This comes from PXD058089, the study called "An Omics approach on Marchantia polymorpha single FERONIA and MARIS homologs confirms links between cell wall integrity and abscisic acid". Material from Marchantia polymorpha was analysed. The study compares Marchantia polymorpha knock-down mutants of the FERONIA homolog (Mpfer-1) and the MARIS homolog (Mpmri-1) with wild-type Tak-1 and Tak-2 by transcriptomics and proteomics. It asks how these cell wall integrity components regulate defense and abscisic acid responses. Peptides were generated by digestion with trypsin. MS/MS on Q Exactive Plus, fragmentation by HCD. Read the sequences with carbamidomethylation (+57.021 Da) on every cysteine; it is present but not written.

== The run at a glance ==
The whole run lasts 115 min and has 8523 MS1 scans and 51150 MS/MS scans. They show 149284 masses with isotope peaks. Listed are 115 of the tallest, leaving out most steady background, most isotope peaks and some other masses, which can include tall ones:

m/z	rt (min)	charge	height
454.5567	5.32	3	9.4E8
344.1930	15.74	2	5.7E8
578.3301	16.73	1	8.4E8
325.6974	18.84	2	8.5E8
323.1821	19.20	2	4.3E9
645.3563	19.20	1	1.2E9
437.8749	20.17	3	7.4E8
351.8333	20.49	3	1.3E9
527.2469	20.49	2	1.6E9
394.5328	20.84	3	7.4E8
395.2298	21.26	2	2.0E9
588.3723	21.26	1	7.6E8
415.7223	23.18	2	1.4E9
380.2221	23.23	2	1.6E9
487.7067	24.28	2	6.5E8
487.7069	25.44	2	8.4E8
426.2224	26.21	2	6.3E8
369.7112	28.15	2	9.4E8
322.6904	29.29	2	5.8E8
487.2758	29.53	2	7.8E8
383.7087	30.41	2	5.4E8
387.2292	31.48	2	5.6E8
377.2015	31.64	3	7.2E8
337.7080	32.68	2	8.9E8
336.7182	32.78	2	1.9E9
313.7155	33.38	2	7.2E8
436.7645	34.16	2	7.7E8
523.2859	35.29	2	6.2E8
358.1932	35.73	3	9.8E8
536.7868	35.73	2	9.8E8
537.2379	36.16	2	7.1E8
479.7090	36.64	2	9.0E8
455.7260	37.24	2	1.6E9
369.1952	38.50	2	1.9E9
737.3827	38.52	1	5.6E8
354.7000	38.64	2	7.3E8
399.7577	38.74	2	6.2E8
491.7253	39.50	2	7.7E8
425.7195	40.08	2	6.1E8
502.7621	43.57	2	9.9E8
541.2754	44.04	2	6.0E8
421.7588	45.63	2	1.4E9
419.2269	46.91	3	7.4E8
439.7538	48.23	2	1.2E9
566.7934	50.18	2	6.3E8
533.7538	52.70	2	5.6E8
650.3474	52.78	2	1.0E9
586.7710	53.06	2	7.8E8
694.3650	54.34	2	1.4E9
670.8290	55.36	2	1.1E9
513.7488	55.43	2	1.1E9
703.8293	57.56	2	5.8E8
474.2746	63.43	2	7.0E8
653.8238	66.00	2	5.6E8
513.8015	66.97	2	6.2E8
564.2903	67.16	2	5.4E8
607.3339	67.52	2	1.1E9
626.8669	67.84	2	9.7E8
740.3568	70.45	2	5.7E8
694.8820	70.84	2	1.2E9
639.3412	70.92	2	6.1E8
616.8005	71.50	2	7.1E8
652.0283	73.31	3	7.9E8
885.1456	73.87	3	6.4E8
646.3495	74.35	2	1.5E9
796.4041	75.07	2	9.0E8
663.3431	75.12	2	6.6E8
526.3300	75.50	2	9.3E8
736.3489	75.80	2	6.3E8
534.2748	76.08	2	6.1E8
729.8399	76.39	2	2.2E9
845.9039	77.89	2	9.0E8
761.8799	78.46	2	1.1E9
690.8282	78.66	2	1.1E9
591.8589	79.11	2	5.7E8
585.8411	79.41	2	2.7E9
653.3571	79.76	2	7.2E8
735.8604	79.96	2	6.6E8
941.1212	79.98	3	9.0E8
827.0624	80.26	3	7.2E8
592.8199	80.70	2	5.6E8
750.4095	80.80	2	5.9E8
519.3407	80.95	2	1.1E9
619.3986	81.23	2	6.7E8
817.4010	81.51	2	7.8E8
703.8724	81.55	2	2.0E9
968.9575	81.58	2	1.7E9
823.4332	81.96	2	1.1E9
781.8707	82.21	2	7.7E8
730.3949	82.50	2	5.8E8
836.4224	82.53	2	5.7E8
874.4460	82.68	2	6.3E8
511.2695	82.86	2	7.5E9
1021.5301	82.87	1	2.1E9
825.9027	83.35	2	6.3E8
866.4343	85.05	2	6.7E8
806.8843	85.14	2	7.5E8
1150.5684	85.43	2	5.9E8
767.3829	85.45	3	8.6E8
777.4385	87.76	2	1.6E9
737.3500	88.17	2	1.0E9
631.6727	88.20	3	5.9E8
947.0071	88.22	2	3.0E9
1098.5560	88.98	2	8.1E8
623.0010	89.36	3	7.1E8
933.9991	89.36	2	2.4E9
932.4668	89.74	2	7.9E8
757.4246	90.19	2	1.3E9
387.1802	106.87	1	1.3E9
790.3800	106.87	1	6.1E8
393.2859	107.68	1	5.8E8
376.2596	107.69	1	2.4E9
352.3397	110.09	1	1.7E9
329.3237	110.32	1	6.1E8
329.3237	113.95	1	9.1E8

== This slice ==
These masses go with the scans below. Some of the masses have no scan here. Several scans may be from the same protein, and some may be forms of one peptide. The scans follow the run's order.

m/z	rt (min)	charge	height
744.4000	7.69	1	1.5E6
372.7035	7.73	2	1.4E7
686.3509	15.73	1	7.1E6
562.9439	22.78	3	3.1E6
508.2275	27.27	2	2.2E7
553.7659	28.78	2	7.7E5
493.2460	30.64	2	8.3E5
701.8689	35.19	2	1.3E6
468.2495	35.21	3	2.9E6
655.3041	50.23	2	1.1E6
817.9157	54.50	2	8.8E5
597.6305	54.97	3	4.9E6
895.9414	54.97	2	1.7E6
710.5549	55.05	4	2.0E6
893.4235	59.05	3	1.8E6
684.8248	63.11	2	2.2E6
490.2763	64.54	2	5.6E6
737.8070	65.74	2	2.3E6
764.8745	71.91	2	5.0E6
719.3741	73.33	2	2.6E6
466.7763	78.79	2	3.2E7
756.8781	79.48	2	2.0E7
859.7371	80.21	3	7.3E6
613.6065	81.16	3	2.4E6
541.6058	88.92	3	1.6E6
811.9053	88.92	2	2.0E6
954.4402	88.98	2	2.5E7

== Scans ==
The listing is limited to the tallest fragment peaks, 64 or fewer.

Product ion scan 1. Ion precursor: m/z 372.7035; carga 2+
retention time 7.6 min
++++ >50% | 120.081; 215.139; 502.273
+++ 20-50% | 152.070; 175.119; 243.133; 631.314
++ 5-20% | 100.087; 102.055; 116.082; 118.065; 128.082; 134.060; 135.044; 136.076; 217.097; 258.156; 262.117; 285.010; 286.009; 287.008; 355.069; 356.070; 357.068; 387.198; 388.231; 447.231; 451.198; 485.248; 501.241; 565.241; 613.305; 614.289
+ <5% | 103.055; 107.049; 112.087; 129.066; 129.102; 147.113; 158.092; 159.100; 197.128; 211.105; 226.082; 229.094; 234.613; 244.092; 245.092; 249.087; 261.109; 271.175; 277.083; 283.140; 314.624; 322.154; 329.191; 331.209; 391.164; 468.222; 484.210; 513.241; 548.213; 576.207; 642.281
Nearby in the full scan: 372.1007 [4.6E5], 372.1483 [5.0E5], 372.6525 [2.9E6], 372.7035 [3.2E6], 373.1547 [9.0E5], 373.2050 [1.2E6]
Sequence: LENGGVR - 90%
Annotated peaks: y5 502.273, a2 215.139, y6 631.314, y1 175.119, b2 243.133, y4 388.231, y5-NH3 485.248, Imm-E 102.055, y6-H2O 613.305, y6-NH3 614.289, int. EN 244.092, int. NGG 229.094, y1-NH3 158.092, int. EN-H2O 226.082, Imm-R-NH3 112.087, y3 331.209

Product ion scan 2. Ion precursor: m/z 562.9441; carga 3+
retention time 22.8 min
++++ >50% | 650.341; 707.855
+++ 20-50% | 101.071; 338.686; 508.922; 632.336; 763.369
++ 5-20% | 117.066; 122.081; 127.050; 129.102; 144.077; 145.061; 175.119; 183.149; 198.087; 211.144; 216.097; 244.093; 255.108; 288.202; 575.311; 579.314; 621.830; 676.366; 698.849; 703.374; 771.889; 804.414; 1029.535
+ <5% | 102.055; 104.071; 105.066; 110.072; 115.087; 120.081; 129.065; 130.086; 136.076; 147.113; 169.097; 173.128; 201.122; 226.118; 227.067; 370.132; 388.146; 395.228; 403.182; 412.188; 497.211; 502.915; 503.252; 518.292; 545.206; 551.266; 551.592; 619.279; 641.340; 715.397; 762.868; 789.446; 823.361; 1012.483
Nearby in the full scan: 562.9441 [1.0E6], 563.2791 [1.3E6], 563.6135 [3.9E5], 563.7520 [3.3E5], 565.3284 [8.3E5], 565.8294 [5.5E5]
Sequence: GSQDGGRPQTAGGTELR - 99%
Annotated peaks: y14++ 707.855, y13++ 650.341, Imm-Q 101.071, y15-NH3++ 763.369, y6 632.336, y2 288.202, y15++ 771.889, b2 145.061, a2 117.066, b2-H2O 127.050, y7 703.374, y12++ 621.830, y1 175.119, y10 1029.535, b3-H2O 255.108, y14-H2O++ 698.849, y8 804.414, int. QD 244.093, y5 575.311, int. SQ-H2O 198.087, int. SQ 216.097, int. AG 129.065, y4 518.292, int. PQ 226.118, y13-H2O++ 641.340, b4 388.146, Imm-E 102.055, b4-H2O 370.132

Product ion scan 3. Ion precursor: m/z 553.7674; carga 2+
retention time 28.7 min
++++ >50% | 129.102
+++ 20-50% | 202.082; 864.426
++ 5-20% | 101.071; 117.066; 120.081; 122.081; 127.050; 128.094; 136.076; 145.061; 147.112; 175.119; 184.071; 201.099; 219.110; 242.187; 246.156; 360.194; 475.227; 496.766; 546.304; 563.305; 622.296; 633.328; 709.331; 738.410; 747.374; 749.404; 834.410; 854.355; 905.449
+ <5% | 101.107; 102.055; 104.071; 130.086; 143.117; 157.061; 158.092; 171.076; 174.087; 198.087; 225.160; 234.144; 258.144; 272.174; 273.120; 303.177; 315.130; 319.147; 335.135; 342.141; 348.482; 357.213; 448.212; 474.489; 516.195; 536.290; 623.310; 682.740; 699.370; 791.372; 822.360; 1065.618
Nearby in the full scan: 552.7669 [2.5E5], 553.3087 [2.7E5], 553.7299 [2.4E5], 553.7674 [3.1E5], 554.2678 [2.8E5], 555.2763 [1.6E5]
Sequence: SNASNSWGGVK - 90%
Annotated peaks: y1-H2O 129.102, b2 202.082, y1 147.112, y8 834.410, y9 905.449, b2-H2O 184.071, y7 747.374, y6 633.328, y5 546.304, b3 273.120, y1-NH3 130.086, Imm-K 101.107, b4-H2O 342.141, a2 174.087

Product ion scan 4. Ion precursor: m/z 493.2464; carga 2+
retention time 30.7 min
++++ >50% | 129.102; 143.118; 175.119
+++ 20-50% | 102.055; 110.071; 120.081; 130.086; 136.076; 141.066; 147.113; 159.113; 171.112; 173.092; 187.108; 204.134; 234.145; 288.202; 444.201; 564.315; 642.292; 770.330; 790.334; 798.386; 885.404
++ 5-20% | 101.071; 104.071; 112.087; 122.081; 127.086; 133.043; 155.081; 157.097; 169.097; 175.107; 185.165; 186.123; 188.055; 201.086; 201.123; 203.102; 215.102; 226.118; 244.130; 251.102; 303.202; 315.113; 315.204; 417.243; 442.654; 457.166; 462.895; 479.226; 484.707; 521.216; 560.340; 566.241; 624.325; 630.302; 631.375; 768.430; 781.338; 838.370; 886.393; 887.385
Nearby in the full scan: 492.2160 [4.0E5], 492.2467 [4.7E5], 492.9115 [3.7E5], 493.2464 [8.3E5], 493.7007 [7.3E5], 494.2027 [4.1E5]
Sequence: VSGVYGGMSK via the M+1 peak - 99%
Annotated peaks: y1-H2O 129.102, y9 885.404, y6 642.292, y1-NH3 130.086, b2 187.108, y1 147.113, a2 159.113, Imm-Y 136.076, y8 798.386, y2 234.145, b3 244.130, y5 479.226, b3-H2O 226.118, b2-H2O 169.097, b9 838.370

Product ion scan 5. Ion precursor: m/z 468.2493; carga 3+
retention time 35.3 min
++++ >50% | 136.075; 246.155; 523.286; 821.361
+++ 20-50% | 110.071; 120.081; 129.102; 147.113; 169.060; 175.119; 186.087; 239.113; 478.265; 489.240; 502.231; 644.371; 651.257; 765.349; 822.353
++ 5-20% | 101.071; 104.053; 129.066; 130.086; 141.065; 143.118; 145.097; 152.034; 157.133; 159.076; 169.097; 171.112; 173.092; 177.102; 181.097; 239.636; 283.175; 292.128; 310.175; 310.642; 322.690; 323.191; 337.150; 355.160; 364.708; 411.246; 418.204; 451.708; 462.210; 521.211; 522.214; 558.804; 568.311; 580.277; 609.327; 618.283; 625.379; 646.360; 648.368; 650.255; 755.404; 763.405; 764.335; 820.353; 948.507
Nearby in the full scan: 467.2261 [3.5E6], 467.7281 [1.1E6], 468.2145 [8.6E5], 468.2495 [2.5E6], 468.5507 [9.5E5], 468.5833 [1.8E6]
Sequence: GQTAPGKDGLPAYK - 99%
Annotated peaks: y10++ 523.286, Imm-Y 136.075, y1-H2O 129.102, y4 478.265, b2 186.087, b2-NH3 169.060, y1 147.113, y2 310.175, int. PGKDGL 568.311, Imm-Q 101.071, y1-NH3 130.086, y11++ 558.804, int. PGK 283.175, y4++ 239.636, y9 948.507, y6 648.368, y12++ 609.327

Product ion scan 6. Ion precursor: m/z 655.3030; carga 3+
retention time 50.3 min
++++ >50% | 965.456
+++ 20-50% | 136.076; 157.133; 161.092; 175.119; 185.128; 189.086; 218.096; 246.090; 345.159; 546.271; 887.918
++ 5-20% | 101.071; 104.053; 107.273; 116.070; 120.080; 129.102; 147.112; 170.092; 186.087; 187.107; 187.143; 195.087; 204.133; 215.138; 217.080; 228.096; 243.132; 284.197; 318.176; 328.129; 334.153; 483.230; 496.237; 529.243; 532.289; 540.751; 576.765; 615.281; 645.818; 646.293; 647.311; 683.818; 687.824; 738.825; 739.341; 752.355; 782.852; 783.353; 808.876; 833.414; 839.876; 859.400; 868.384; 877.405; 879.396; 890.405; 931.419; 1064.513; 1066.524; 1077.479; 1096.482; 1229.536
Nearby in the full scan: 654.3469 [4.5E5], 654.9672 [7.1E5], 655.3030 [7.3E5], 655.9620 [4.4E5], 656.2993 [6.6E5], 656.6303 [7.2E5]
Sequence: TSGTNQDRPESMLPMNGK via the M+1 peak - 90%
Annotated peaks: y5 546.271, a2 161.092, y16++ 887.918, b2 189.086, y1-H2O 129.102, y1 147.112, y5-NH3 529.243, Imm-Q 101.071, y14++ 808.876, y17++ 931.419, y12++ 687.824, y2 204.133, y3 318.176, b3-H2O 228.096, y16-NH3++ 879.396, Imm-M 104.053, y15++ 859.400, y2-NH3 187.107

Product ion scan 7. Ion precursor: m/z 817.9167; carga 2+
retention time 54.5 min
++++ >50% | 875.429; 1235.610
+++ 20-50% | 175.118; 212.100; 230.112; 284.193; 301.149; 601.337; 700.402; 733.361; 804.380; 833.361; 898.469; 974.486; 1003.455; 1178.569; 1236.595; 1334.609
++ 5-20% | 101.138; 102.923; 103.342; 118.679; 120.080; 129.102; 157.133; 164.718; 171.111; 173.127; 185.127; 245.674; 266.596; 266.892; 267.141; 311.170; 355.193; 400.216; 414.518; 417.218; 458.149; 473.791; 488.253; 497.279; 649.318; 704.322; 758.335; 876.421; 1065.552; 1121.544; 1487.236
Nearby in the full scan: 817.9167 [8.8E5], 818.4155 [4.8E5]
Sequence: ASAAVGGFVAAGSSGGAAAR - 90%
Annotated peaks: y15 1235.610, y11 875.429, b4 301.149, y9 733.361, y12 974.486, b3-H2O 212.100, y14 1178.569, b3 230.112, y1 175.118, int. AV 171.111, b5 400.216, Imm-F 120.080

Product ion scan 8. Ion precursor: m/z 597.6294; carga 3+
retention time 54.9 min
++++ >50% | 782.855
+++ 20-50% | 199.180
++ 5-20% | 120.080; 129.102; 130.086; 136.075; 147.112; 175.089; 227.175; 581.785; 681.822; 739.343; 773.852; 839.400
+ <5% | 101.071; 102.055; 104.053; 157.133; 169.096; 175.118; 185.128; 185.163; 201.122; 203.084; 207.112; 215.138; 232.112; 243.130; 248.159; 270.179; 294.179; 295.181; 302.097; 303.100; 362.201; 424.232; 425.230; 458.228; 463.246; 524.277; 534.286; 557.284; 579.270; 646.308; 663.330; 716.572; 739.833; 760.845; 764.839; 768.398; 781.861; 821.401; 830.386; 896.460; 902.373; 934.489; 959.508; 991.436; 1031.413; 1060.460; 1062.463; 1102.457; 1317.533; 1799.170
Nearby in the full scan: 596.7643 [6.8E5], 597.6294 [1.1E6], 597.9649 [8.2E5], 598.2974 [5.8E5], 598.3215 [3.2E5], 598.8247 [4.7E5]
Sequence: IISDAEDRVEEATGGTK - 99%
Annotated peaks: y15++ 782.855, a2 199.180, y13++ 681.822, y16++ 839.400, y1-H2O 129.102, b2 227.175, y1 147.112, y15-H2O++ 773.852, y14++ 739.343, y1-NH3 130.086, y11++ 581.785, y10++ 524.277, y6 534.286, Imm-E 102.055, y5 463.246, y16-H2O++ 830.386, y7 663.330, int. IS 201.122, y2 248.159, y12++ 646.308, y4 362.201

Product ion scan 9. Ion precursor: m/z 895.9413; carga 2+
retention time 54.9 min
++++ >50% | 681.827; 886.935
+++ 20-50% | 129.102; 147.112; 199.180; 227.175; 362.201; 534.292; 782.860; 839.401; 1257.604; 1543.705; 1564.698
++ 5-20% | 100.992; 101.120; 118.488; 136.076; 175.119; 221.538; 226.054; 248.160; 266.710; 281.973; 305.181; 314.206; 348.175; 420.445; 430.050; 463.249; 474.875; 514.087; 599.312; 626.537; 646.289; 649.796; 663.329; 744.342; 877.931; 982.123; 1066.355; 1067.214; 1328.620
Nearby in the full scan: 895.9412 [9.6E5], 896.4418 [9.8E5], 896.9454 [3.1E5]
The same neutral mass as scan 8, at another charge and at about the same time. The peaks in common include that scan's y2, y4, y5, y6, y7, y13++, y15++ and y16++.
Sequence: IISDAEDRVEEATGGTK - 99%
Annotated peaks: parent-H2O++ 886.935, y13++ 681.827, a2 199.180, y1-H2O 129.102, y15++ 782.860, b2 227.175, y1 147.112, y6 534.292, b11 1257.604, y16++ 839.401, y4 362.201, b15 1543.705, y15 1564.698, b12 1328.620, y7 663.329, y3 305.181, y2 248.160, b7 744.342, b3 314.206, y5 463.249

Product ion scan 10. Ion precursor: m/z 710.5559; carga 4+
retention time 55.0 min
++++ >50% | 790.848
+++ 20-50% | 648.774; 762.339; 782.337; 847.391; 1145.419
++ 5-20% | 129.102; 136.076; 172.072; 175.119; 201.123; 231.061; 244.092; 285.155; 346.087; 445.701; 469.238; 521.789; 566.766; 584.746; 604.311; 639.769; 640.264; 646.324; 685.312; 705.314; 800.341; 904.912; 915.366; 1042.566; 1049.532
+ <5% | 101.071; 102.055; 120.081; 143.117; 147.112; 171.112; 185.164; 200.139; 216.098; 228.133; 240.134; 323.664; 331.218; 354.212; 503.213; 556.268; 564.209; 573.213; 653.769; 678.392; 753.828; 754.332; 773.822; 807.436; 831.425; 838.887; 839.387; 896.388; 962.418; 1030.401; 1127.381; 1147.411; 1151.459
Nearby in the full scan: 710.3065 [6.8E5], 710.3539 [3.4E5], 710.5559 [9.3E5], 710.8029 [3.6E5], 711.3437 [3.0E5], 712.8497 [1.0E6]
Sequence: KGPADSEDDDDLGNIQYDEDEGERR via the M+1 peak - 99%
Annotated peaks: y13++ 790.848, b11 1145.419, y10++ 648.774, y14++ 847.391, y12++ 762.339, b8-H2O 782.337, y11++ 705.314, y9++ 584.746, y1 175.119, y10-NH3++ 640.264, b8 800.341, y7++ 445.701, b7 685.312, b5 469.238, b9 915.366, y10-H2O++ 639.769, int. DD 231.061, y5 646.324, int. DDD 346.087, Imm-Y 136.076, int. LGN 285.155, int. GN 172.072, b10 1030.401, int. NI 228.133, int. LG-CO 143.117, b11++ 573.213, b6 556.268, Imm-Q 101.071, Imm-E 102.055, int. LG 171.112, y8++ 503.213, y12-NH3++ isotope 754.332, y16++ 962.418, b4 354.212, int. NI-CO 200.139, y9-NH3 1151.459, y5++ 323.664, y12-NH3++ 753.828, b11-H2O++ 564.209, y15-NH3++ 896.388, y2 331.218

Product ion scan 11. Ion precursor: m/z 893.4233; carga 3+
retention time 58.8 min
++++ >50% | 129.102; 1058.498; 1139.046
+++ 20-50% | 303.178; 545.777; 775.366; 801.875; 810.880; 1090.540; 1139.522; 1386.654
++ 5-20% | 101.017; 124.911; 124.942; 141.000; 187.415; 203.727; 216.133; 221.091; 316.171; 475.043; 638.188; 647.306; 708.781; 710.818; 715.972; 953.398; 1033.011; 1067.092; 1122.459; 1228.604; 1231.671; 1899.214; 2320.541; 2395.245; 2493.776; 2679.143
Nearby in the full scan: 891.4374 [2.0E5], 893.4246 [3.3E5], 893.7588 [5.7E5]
Sequence: (+42.01)-GSSKPDVEQGQHQSLPWTQQDQR - 90%
Annotated peaks: y8 1058.498, y19++ 1139.046, y2 303.178, y6 775.366, b15-H2O++ 801.875, b15++ 810.880, y11 1386.654, b13++ 710.818, y17++ 1033.011

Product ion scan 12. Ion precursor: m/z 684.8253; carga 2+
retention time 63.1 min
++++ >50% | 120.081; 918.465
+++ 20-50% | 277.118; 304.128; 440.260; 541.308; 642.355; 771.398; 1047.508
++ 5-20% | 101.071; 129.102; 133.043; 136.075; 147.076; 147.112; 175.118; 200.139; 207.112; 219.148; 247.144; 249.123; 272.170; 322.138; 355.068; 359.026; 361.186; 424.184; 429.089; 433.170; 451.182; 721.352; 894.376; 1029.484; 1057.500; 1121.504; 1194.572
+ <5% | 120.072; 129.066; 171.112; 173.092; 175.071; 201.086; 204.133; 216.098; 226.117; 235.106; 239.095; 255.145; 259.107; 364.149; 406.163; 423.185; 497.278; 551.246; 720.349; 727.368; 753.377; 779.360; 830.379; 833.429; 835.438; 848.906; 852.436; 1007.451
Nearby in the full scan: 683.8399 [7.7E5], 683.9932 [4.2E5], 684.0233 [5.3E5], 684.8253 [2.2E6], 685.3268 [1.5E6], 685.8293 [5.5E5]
Sequence: SSFEFETTPAPR - 99%
Annotated peaks: Imm-F 120.081, y8 918.465, y7 771.398, y6 642.355, y4 440.260, int. FE 277.118, b3-H2O 304.128, y9 1047.508, y5 541.308, b4 451.182, int. FE-CO 249.123, y2 272.170, a2 147.076, b3 322.138, y10 1194.572, y1 175.118, b4-H2O 433.170, int. FEF 424.184, int. SF-CO 207.112, a4 423.185, b2 175.071, int. FE-H2O 259.107, int. SF 235.106, y2-NH3 255.145, int. SFE 364.149

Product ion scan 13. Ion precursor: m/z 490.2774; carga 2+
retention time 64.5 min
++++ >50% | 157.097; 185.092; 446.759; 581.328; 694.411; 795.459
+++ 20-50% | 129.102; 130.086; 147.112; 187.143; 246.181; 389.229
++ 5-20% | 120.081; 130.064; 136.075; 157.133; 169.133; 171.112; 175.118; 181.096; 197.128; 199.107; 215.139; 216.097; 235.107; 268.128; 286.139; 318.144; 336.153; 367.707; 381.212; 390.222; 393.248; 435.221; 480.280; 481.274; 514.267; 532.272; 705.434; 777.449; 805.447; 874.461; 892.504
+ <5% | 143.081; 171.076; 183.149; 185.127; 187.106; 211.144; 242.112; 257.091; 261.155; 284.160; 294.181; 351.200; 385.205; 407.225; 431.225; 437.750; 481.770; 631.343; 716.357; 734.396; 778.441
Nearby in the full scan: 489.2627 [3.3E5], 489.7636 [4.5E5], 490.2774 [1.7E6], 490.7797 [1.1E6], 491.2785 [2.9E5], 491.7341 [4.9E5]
Sequence: SPTLTSFVK - 99%
Annotated peaks: y7 795.459, a2 157.097, y8++ 446.759, y5 581.328, y6 694.411, b2 185.092, y1 147.112, y7-H2O++ 389.229, y1-H2O 129.102, int. TL-CO 187.143, y1-NH3 130.086, y2 246.181, b3-H2O 268.128, Imm-F 120.081, int. PT 199.107, y4 480.280, int. PT-CO 171.112, b3 286.139, y3 393.248, int. TL 215.139, y7-H2O 777.449, parent-H2O++ 481.274, int. TSF 336.153, int. TSF-H2O 318.144, b4-H2O 381.212, y8 892.504, int. TL-H2O 197.128, int. TSFV 435.221, int. PT-H2O 181.096, int. SF 235.107, y8-H2O++ 437.750, b7-H2O 716.357

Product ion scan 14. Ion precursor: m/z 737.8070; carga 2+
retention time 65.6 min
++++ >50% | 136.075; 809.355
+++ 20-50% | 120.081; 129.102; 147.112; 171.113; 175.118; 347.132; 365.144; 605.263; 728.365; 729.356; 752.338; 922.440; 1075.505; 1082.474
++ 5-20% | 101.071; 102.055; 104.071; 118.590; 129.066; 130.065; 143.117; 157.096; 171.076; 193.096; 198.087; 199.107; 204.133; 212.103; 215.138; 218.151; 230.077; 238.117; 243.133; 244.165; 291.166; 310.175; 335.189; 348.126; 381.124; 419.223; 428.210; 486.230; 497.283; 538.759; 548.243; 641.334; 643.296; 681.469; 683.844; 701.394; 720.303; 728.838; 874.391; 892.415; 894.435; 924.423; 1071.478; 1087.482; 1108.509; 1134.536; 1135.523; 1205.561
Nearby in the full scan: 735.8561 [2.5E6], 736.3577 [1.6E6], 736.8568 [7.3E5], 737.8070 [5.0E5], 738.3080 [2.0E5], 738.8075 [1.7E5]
Sequence: GDGYCIGFGPCSGK - 99%
Annotated peaks: y8 809.355, Imm-Y 136.075, y10 1082.474, y6 605.263, y9 922.440, Imm-F 120.081, y1-H2O 129.102, y1 147.112, y7 752.338, y5 548.243, int. GYC 381.124, b3 230.077, y3 291.166, y2 204.133

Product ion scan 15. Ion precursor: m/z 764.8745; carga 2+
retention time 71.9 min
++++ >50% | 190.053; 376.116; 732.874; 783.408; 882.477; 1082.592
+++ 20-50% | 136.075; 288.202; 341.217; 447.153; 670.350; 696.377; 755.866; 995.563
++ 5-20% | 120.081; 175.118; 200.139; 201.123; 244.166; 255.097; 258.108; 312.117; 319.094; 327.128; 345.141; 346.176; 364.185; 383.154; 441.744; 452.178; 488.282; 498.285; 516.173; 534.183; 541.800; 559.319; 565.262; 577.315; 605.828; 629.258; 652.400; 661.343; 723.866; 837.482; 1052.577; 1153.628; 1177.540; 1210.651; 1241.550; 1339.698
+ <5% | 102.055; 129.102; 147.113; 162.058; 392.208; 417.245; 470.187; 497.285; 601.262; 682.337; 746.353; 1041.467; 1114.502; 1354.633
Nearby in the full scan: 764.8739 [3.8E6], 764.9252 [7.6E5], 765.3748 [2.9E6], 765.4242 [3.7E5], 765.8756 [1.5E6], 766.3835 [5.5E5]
Sequence: (+42.01)-M(+15.99)EGASIVSHAAEIR - 99%
Annotated peaks: parent-CH4SO++ 732.874, y8 882.477, y7 783.408, b1 190.053, b3 376.116, y10 1082.592, b4 447.153, y2 288.202, y13++ 670.350, y9 995.563, y6 696.377, parent-H2O++ 755.866, b5-H2O 516.173, y12 1210.651, y5 559.319, y13 1339.698, y10++ 541.800, y1 175.118, y12++ 605.828, b3-CH4SO 312.117, b5 534.183, b6-H2O 629.258, b2 319.094, y11 1153.628, y13-H2O++ 661.343, int. EGA 258.108, y4 488.282, b12 1241.550, y11++ 577.315, y8++ 441.744, y9++ 498.285, b2-CH4SO 255.097, b4-CH4SO 383.154, b12-CH4SO 1177.540, int. EGAS 345.141, y3 417.245, b13 1354.633, b10 1041.467, Imm-E 102.055, b7-CH4SO 682.337, y7++ 392.208, a1 162.058, b5-CH4SO 470.187
Likely also present: LSYLSQANPTLPPK (2+), giving y1 147.113, b2 201.123, y2 244.166, y3 341.217, b3 364.185, y6 652.400, y8 837.482, y10 1052.577

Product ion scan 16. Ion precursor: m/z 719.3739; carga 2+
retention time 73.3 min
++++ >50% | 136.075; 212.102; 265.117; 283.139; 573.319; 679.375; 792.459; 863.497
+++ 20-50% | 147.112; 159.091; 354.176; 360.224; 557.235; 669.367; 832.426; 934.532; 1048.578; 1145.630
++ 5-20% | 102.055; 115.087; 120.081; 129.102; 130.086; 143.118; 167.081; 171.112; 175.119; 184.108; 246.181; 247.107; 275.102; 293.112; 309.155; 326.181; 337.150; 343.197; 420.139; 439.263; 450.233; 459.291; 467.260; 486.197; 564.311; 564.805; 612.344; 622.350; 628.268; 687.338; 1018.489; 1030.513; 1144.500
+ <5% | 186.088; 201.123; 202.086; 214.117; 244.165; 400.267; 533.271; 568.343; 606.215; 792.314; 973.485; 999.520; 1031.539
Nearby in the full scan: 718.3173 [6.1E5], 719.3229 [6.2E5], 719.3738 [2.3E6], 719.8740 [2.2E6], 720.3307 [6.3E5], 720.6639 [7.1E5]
Sequence: EYPNAALGYVNVK - 99%
Annotated peaks: y11++ 573.319, y6 679.375, a2 265.117, y7 792.459, int. PN 212.102, Imm-Y 136.075, y8 863.497, int. PNA 283.139, y11 1145.630, y9 934.532, int. PNAA 354.176, y10 1048.578, y1 147.112, y3 360.224, b5-H2O 557.235, int. PN-CO 184.108, b2 293.112, y4 459.291, y1-H2O 129.102, b4-H2O 486.197, int. PNAAL 467.260, y5 622.350, int. LG-CO 143.118, y1-NH3 130.086, y11-NH3++ 564.805, int. LG 171.112, y3-NH3 343.197, b2-H2O 275.102, a1 102.055, b6-H2O 628.268, y2 246.181, int. NA 186.088, y10-NH3 1031.539, int. VN 214.117

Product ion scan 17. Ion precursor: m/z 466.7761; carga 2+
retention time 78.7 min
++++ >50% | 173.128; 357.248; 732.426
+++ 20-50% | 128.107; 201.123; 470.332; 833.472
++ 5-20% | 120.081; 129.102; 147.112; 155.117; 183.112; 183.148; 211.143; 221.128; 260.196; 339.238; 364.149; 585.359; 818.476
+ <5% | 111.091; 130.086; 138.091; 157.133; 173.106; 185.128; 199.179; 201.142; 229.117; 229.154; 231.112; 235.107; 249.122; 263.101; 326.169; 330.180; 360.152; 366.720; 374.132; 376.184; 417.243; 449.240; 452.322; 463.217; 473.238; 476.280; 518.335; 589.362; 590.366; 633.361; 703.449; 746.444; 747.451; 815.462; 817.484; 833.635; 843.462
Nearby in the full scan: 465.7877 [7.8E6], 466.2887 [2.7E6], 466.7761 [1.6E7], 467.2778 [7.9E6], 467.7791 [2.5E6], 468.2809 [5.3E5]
Sequence: VTFDIPLK - 99%
Annotated peaks: y3 357.248, a2 173.128, y6 732.426, y7 833.472, b2 201.123, y4 470.332, Imm-F 120.081, y5 585.359, y1 147.112, int. IP 211.143, int. TF-CO 221.128, int. TFD 364.149, int. IP-CO 183.148, y1-H2O 129.102, y2 260.196, b2-H2O 183.112, y3-H2O 339.238, y1-NH3 130.086, int. TF 249.122, int. FD 263.101, y6++ 366.720, int. FDIP 473.238, int. DI 229.117, y7-H2O 815.462, int. FDI 376.184, b3-H2O 330.180, y4-H2O 452.322, y7++ 417.243, int. TF-H2O 231.112, int. DIP 326.169, int. FD-CO 235.107, b4 463.217

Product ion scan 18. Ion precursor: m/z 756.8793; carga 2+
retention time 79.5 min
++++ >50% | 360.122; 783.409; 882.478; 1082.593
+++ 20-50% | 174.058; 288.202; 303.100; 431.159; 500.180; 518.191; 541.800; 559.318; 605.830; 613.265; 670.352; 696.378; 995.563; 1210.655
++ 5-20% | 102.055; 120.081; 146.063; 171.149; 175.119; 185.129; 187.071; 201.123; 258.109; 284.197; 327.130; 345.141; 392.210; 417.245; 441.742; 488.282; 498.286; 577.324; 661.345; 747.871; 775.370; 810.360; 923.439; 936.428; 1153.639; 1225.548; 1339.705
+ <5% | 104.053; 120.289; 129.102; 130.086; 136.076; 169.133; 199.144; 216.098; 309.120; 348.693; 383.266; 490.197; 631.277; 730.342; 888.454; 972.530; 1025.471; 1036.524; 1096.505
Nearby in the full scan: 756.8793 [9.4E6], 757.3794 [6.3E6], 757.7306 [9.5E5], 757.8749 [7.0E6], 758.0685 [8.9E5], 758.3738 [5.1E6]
Against scan 15, this peptide measures about 15.99 Da lighter. The peaks in common include that scan's y10, y10++, y11, y11++, y12, y12++, y13 and y13++. Shifted by that mass: scan 15's b1 to 174.058, b2 to 303.100, b3 to 360.122, b4 to 431.159, b5 to 518.191.
Sequence: (+42.01)-MEGASIVSHAAEIR - 99%
Annotated peaks: y8 882.478, b3 360.122, y7 783.409, y10 1082.593, b5-H2O 500.180, b4 431.159, y2 288.202, y13++ 670.352, y10++ 541.800, b6-H2O 613.265, y12++ 605.830, y9 995.563, y12 1210.655, y6 696.378, b5 518.191, b2 303.100, y5 559.318, b1 174.058, parent-H2O++ 747.871, y1 175.119, Imm-E 102.055, y4 488.282, b12 1225.548, a1 146.063, y13-H2O++ 661.345, y8++ 441.742, y9++ 498.286, int. EG 187.071, y11++ 577.324, y11 1153.639, int. SI 201.123, y13 1339.705, int. EGAS 345.141, y3 417.245, int. EGA 258.109, y7++ 392.210, b9-H2O 936.428, b10 1025.471, b7 730.342, int. GAS 216.098, b11 1096.505, b6 631.277, Imm-M 104.053, a5 490.197

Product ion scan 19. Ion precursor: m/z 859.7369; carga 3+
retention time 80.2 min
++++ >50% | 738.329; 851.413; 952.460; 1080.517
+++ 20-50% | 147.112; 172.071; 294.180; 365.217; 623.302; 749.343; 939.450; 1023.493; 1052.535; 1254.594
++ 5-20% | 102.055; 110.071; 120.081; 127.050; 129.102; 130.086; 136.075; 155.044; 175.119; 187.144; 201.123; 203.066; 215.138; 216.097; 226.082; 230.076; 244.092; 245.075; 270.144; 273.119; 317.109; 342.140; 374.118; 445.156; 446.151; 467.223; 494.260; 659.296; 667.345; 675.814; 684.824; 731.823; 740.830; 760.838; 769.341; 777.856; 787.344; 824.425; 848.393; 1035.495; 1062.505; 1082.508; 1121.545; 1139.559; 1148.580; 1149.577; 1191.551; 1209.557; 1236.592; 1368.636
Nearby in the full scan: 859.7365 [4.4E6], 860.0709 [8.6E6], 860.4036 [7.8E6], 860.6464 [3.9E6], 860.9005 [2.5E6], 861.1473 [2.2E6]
Sequence: GNTSLTHLDLSDNEGATLDEEAFK - 99%
Annotated peaks: y10 1080.517, y8 952.460, y6 738.329, y7 851.413, y9 1023.493, b10 1052.535, b9 939.450, b2 172.071, y1 147.112, y3 365.217, y5 623.302, y2 294.180, b14++ 749.343, b12 1254.594, y4 494.260, b15-NH3++ 769.341, y1-H2O 129.102, int. NE 244.092, Imm-F 120.081, b3 273.119, y11 1209.557, Imm-E 102.055, b11 1139.559, y10-H2O 1062.505, int. LT-CO 187.144, b8 824.425, int. SL 201.123, y1-NH3 130.086, b13-H2O++ 675.814, b13 1368.636, int. LT 215.138, int. NT 216.097, int. DN 230.076, int. SDN 317.109, b2-NH3 155.044, int. NE-H2O 226.082, b14-NH3++ 740.830, int. SDNE 446.151, y11-H2O 1191.551, Imm-H 110.071, b4-H2O 342.140, int. DEEA 445.156, int. SD 203.066, int. DEE 374.118, int. DE 245.075, b15++ 777.856, int. THLD 467.223, b13++ 684.824, b12-H2O 1236.592

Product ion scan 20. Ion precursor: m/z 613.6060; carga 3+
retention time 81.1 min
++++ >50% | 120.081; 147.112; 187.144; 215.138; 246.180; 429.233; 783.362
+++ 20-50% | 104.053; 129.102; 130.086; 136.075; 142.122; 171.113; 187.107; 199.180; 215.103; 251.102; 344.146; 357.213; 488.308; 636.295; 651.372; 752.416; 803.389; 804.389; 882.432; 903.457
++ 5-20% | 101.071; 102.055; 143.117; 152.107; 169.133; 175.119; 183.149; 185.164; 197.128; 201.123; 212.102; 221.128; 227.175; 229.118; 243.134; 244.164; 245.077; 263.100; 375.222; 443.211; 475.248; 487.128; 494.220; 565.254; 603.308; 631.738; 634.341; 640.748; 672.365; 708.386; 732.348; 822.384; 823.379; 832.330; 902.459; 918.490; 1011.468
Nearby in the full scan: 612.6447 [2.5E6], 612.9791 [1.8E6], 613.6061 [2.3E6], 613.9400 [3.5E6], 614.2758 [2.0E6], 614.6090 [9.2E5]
Sequence: no peptide assigned
Part of the spectrum fits: LLEYGNMLVAEQDNVK (3+), giving y1 147.112, b2 227.175, y2 246.180, y4 475.248, y5 603.308, y6 732.348, y7 803.389, y8 902.459

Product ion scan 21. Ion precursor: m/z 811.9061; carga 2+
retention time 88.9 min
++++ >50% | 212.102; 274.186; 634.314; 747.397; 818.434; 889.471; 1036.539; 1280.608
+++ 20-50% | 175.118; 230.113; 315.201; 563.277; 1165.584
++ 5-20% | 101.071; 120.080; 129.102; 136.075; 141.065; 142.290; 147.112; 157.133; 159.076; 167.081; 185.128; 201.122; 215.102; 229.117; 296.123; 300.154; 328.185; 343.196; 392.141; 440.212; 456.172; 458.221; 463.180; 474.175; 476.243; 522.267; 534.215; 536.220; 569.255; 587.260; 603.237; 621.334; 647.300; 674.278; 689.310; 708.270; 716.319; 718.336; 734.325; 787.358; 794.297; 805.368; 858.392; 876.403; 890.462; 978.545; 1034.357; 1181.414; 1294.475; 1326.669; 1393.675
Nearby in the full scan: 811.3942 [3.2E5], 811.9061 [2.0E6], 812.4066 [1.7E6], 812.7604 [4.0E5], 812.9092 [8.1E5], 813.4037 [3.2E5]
Sequence: ASAIDEFAALASSDVR - 99%
Annotated peaks: y9 889.471, y12 1280.608, y8 818.434, y6 634.314, y10 1036.539, b3-H2O 212.102, y7 747.397, y2 274.186, y5 563.277, b3 230.113, y11 1165.584, a4 315.201, y1 175.118, Imm-F 120.080, b4 343.196, int. AI-CO 157.133, int. DEFA 463.180, y4 476.243, b2 159.076, int. AID 300.154, b7-H2O 716.319, int. DEF 392.141, b8 805.368, b6-H2O 569.255, b5-H2O 440.212, int. ID 229.117, b8-H2O 787.358, b5 458.221, b9-H2O 858.392, b9 876.403, b6 587.260, int. AI 185.128, b2-H2O 141.065, int. DV 215.102, int. ID-CO 201.122

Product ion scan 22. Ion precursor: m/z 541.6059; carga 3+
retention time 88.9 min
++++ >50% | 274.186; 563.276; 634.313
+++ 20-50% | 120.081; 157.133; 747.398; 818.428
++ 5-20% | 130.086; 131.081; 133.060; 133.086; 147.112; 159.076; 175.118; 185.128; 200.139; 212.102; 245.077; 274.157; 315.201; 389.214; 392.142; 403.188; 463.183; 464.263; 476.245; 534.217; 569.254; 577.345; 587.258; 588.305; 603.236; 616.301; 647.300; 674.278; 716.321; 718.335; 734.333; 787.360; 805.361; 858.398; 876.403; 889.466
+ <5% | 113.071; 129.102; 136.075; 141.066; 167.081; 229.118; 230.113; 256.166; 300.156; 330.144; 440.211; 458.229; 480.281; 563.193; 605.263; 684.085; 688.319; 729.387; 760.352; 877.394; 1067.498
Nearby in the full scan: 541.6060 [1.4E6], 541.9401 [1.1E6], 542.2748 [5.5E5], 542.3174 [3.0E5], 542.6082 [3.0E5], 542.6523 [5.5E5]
Same neutral mass as scan 21, in a different charge state and at about the same time. Shared peaks include that scan's y1, y2, y4, y5, y6, y7, y8 and y9.
Sequence: ASAIDEFAALASSDVR - 99%
Annotated peaks: y6 634.313, y2 274.186, y5 563.276, Imm-F 120.081, y7 747.398, int. AI-CO 157.133, y8 818.428, b2 159.076, y1 175.118, y4 476.245, b3-H2O 212.102, a2 131.081, int. AI 185.128, b8 805.361, b8-H2O 787.360, int. DE 245.077, b7 734.333, b9 876.403, y6-H2O 616.301, y9 889.466, b7-H2O 716.321, int. DEFA 463.183, int. DEF 392.142, b9-H2O 858.398, y3 389.214, b6 587.258, b6-H2O 569.254, int. AAL 256.166, b3 230.113, b5-H2O 440.211, b2-H2O 141.066, y7-H2O 729.387, int. ID 229.118, int. AID 300.156, b5 458.229

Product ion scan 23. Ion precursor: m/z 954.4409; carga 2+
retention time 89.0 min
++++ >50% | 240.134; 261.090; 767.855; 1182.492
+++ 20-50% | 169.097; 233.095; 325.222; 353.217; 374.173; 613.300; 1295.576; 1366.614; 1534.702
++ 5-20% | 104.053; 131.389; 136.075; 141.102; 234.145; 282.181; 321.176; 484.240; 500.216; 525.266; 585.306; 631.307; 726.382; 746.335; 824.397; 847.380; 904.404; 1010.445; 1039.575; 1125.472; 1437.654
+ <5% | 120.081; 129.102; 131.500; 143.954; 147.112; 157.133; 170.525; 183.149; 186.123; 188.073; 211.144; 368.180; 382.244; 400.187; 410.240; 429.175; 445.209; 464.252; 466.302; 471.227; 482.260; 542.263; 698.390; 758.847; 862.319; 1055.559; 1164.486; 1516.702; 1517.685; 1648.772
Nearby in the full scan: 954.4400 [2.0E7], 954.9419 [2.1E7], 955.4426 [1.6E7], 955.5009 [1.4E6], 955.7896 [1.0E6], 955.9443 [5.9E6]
Sequence: MELPAAIGDYTDFYSSK - 99%
Annotated peaks: b2 261.090, y10 1182.492, y14++ 767.855, int. PAA 240.134, y14 1534.702, y11 1295.576, int. PA 169.097, int. LPAA 353.217, b6 613.300, a2 233.095, b3 374.173, y12 1366.614, y5 631.307, y8 1010.445, y3 321.176, y15++ 824.397, y4 484.240, y13 1437.654, int. PA-CO 141.102, y9 1125.472, y7 847.380, b7 726.382, Imm-M 104.053, y2 234.145, y6 746.335, int. PAAIGD 525.266, a6 585.306, Imm-Y 136.075, int. LPA 282.181, b5 542.263, y1 147.112, y14-H2O++ 758.847, int. LP 211.144, int. PAAIG 410.240, a7 698.390, b4 471.227, y1-H2O 129.102, Imm-F 120.081, int. LP-CO 183.149, y14-H2O 1516.702, y10-H2O 1164.486, y14-NH3 1517.685

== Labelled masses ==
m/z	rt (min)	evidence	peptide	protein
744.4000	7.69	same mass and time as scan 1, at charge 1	LENGGVR	Fumarylacetoacetase (A0AAF6AXJ0)
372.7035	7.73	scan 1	LENGGVR	Fumarylacetoacetase (A0AAF6AXJ0)
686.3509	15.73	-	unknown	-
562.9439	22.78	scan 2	GSQDGGRPQTAGGTELR	RNA helicase (A0A176VME4)
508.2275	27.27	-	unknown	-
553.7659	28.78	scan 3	SNASNSWGGVK	RNA helicase (A0A176VME4)
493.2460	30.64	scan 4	VSGVYGGMSK via the M+1 peak	RNA helicase (A0A176VME4)
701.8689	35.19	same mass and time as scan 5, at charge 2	GQTAPGKDGLPAYK	Fumarylacetoacetase (A0AAF6AXJ0)
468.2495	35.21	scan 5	GQTAPGKDGLPAYK	Fumarylacetoacetase (A0AAF6AXJ0)
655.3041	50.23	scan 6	TSGTNQDRPESMLPMNGK via the M+1 peak	Uncharacterized protein (A0AAF6B2E8)
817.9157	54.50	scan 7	ASAAVGGFVAAGSSGGAAAR	RNA helicase (A0A176VME4)
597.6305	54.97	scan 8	IISDAEDRVEEATGGTK	CobW C-terminal domain-containing protein (A0A176VBQ4)
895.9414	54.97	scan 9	IISDAEDRVEEATGGTK	CobW C-terminal domain-containing protein (A0A176VBQ4)
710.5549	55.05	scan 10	KGPADSEDDDDLGNIQYDEDEGERR via the M+1 peak	RNA helicase (A0A176VME4)
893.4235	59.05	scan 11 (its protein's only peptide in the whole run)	(+42.01)-GSSKPDVEQGQHQSLPWTQQDQR	60S ribosomal protein L18a-like protein (A0AAF6B436) (rests on one peptide)
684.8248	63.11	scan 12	SSFEFETTPAPR	RNA helicase (A0A176VME4)
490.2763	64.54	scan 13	SPTLTSFVK	Fumarylacetoacetase (A0AAF6AXJ0)
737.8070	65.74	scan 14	GDGYCIGFGPCSGK	Fumarylacetoacetase (A0AAF6AXJ0)
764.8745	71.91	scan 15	(+42.01)-M(+15.99)EGASIVSHAAEIR	Uncharacterized protein (A0AAF6B2E8)
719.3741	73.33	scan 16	EYPNAALGYVNVK	NAD-dependent epimerase/dehydratase domain-containing protein (A0A176WF21)
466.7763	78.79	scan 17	VTFDIPLK	Fumarylacetoacetase (A0AAF6AXJ0)
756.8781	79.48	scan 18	(+42.01)-MEGASIVSHAAEIR	Uncharacterized protein (A0AAF6B2E8)
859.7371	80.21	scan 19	GNTSLTHLDLSDNEGATLDEEAFK	Uncharacterized protein (A0AAF6B2E8)
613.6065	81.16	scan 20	unknown	-
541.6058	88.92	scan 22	ASAIDEFAALASSDVR	CobW C-terminal domain-containing protein (A0A176VBQ4)
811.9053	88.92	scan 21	ASAIDEFAALASSDVR	CobW C-terminal domain-containing protein (A0A176VBQ4)
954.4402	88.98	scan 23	MELPAAIGDYTDFYSSK	Fumarylacetoacetase (A0AAF6AXJ0)

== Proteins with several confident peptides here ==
- Scans 1, 5, 13, 14, 17 and 23: 6 peptides of Fumarylacetoacetase (Mp_3g04940, A0AAF6AXJ0). These scans cover residues 2-10, 121-137, 184-197, 299-306, 380-386 and 403-416 of its 423 residues.
- Scans 2, 3, 4, 7, 10 and 12: 6 peptides of RNA helicase (AXG93_1175s1280, A0A176VME4). These scans cover residues 17-28, 38-62, 362-371 and 824-871 of its 984 residues.
- Scans 6, 15, 18 and 19: 3 peptides of Uncharacterized protein (Mp_3g19100, A0AAF6B2E8). These scans cover residues 1-14, 402-419 and 448-471 of its 520 residues.
- Scans 8, 9, 21 and 22: 2 peptides of CobW C-terminal domain-containing protein (AXG93_436s1090, A0A176VBQ4). These scans cover residues 191-207 and 394-409 of its 520 residues.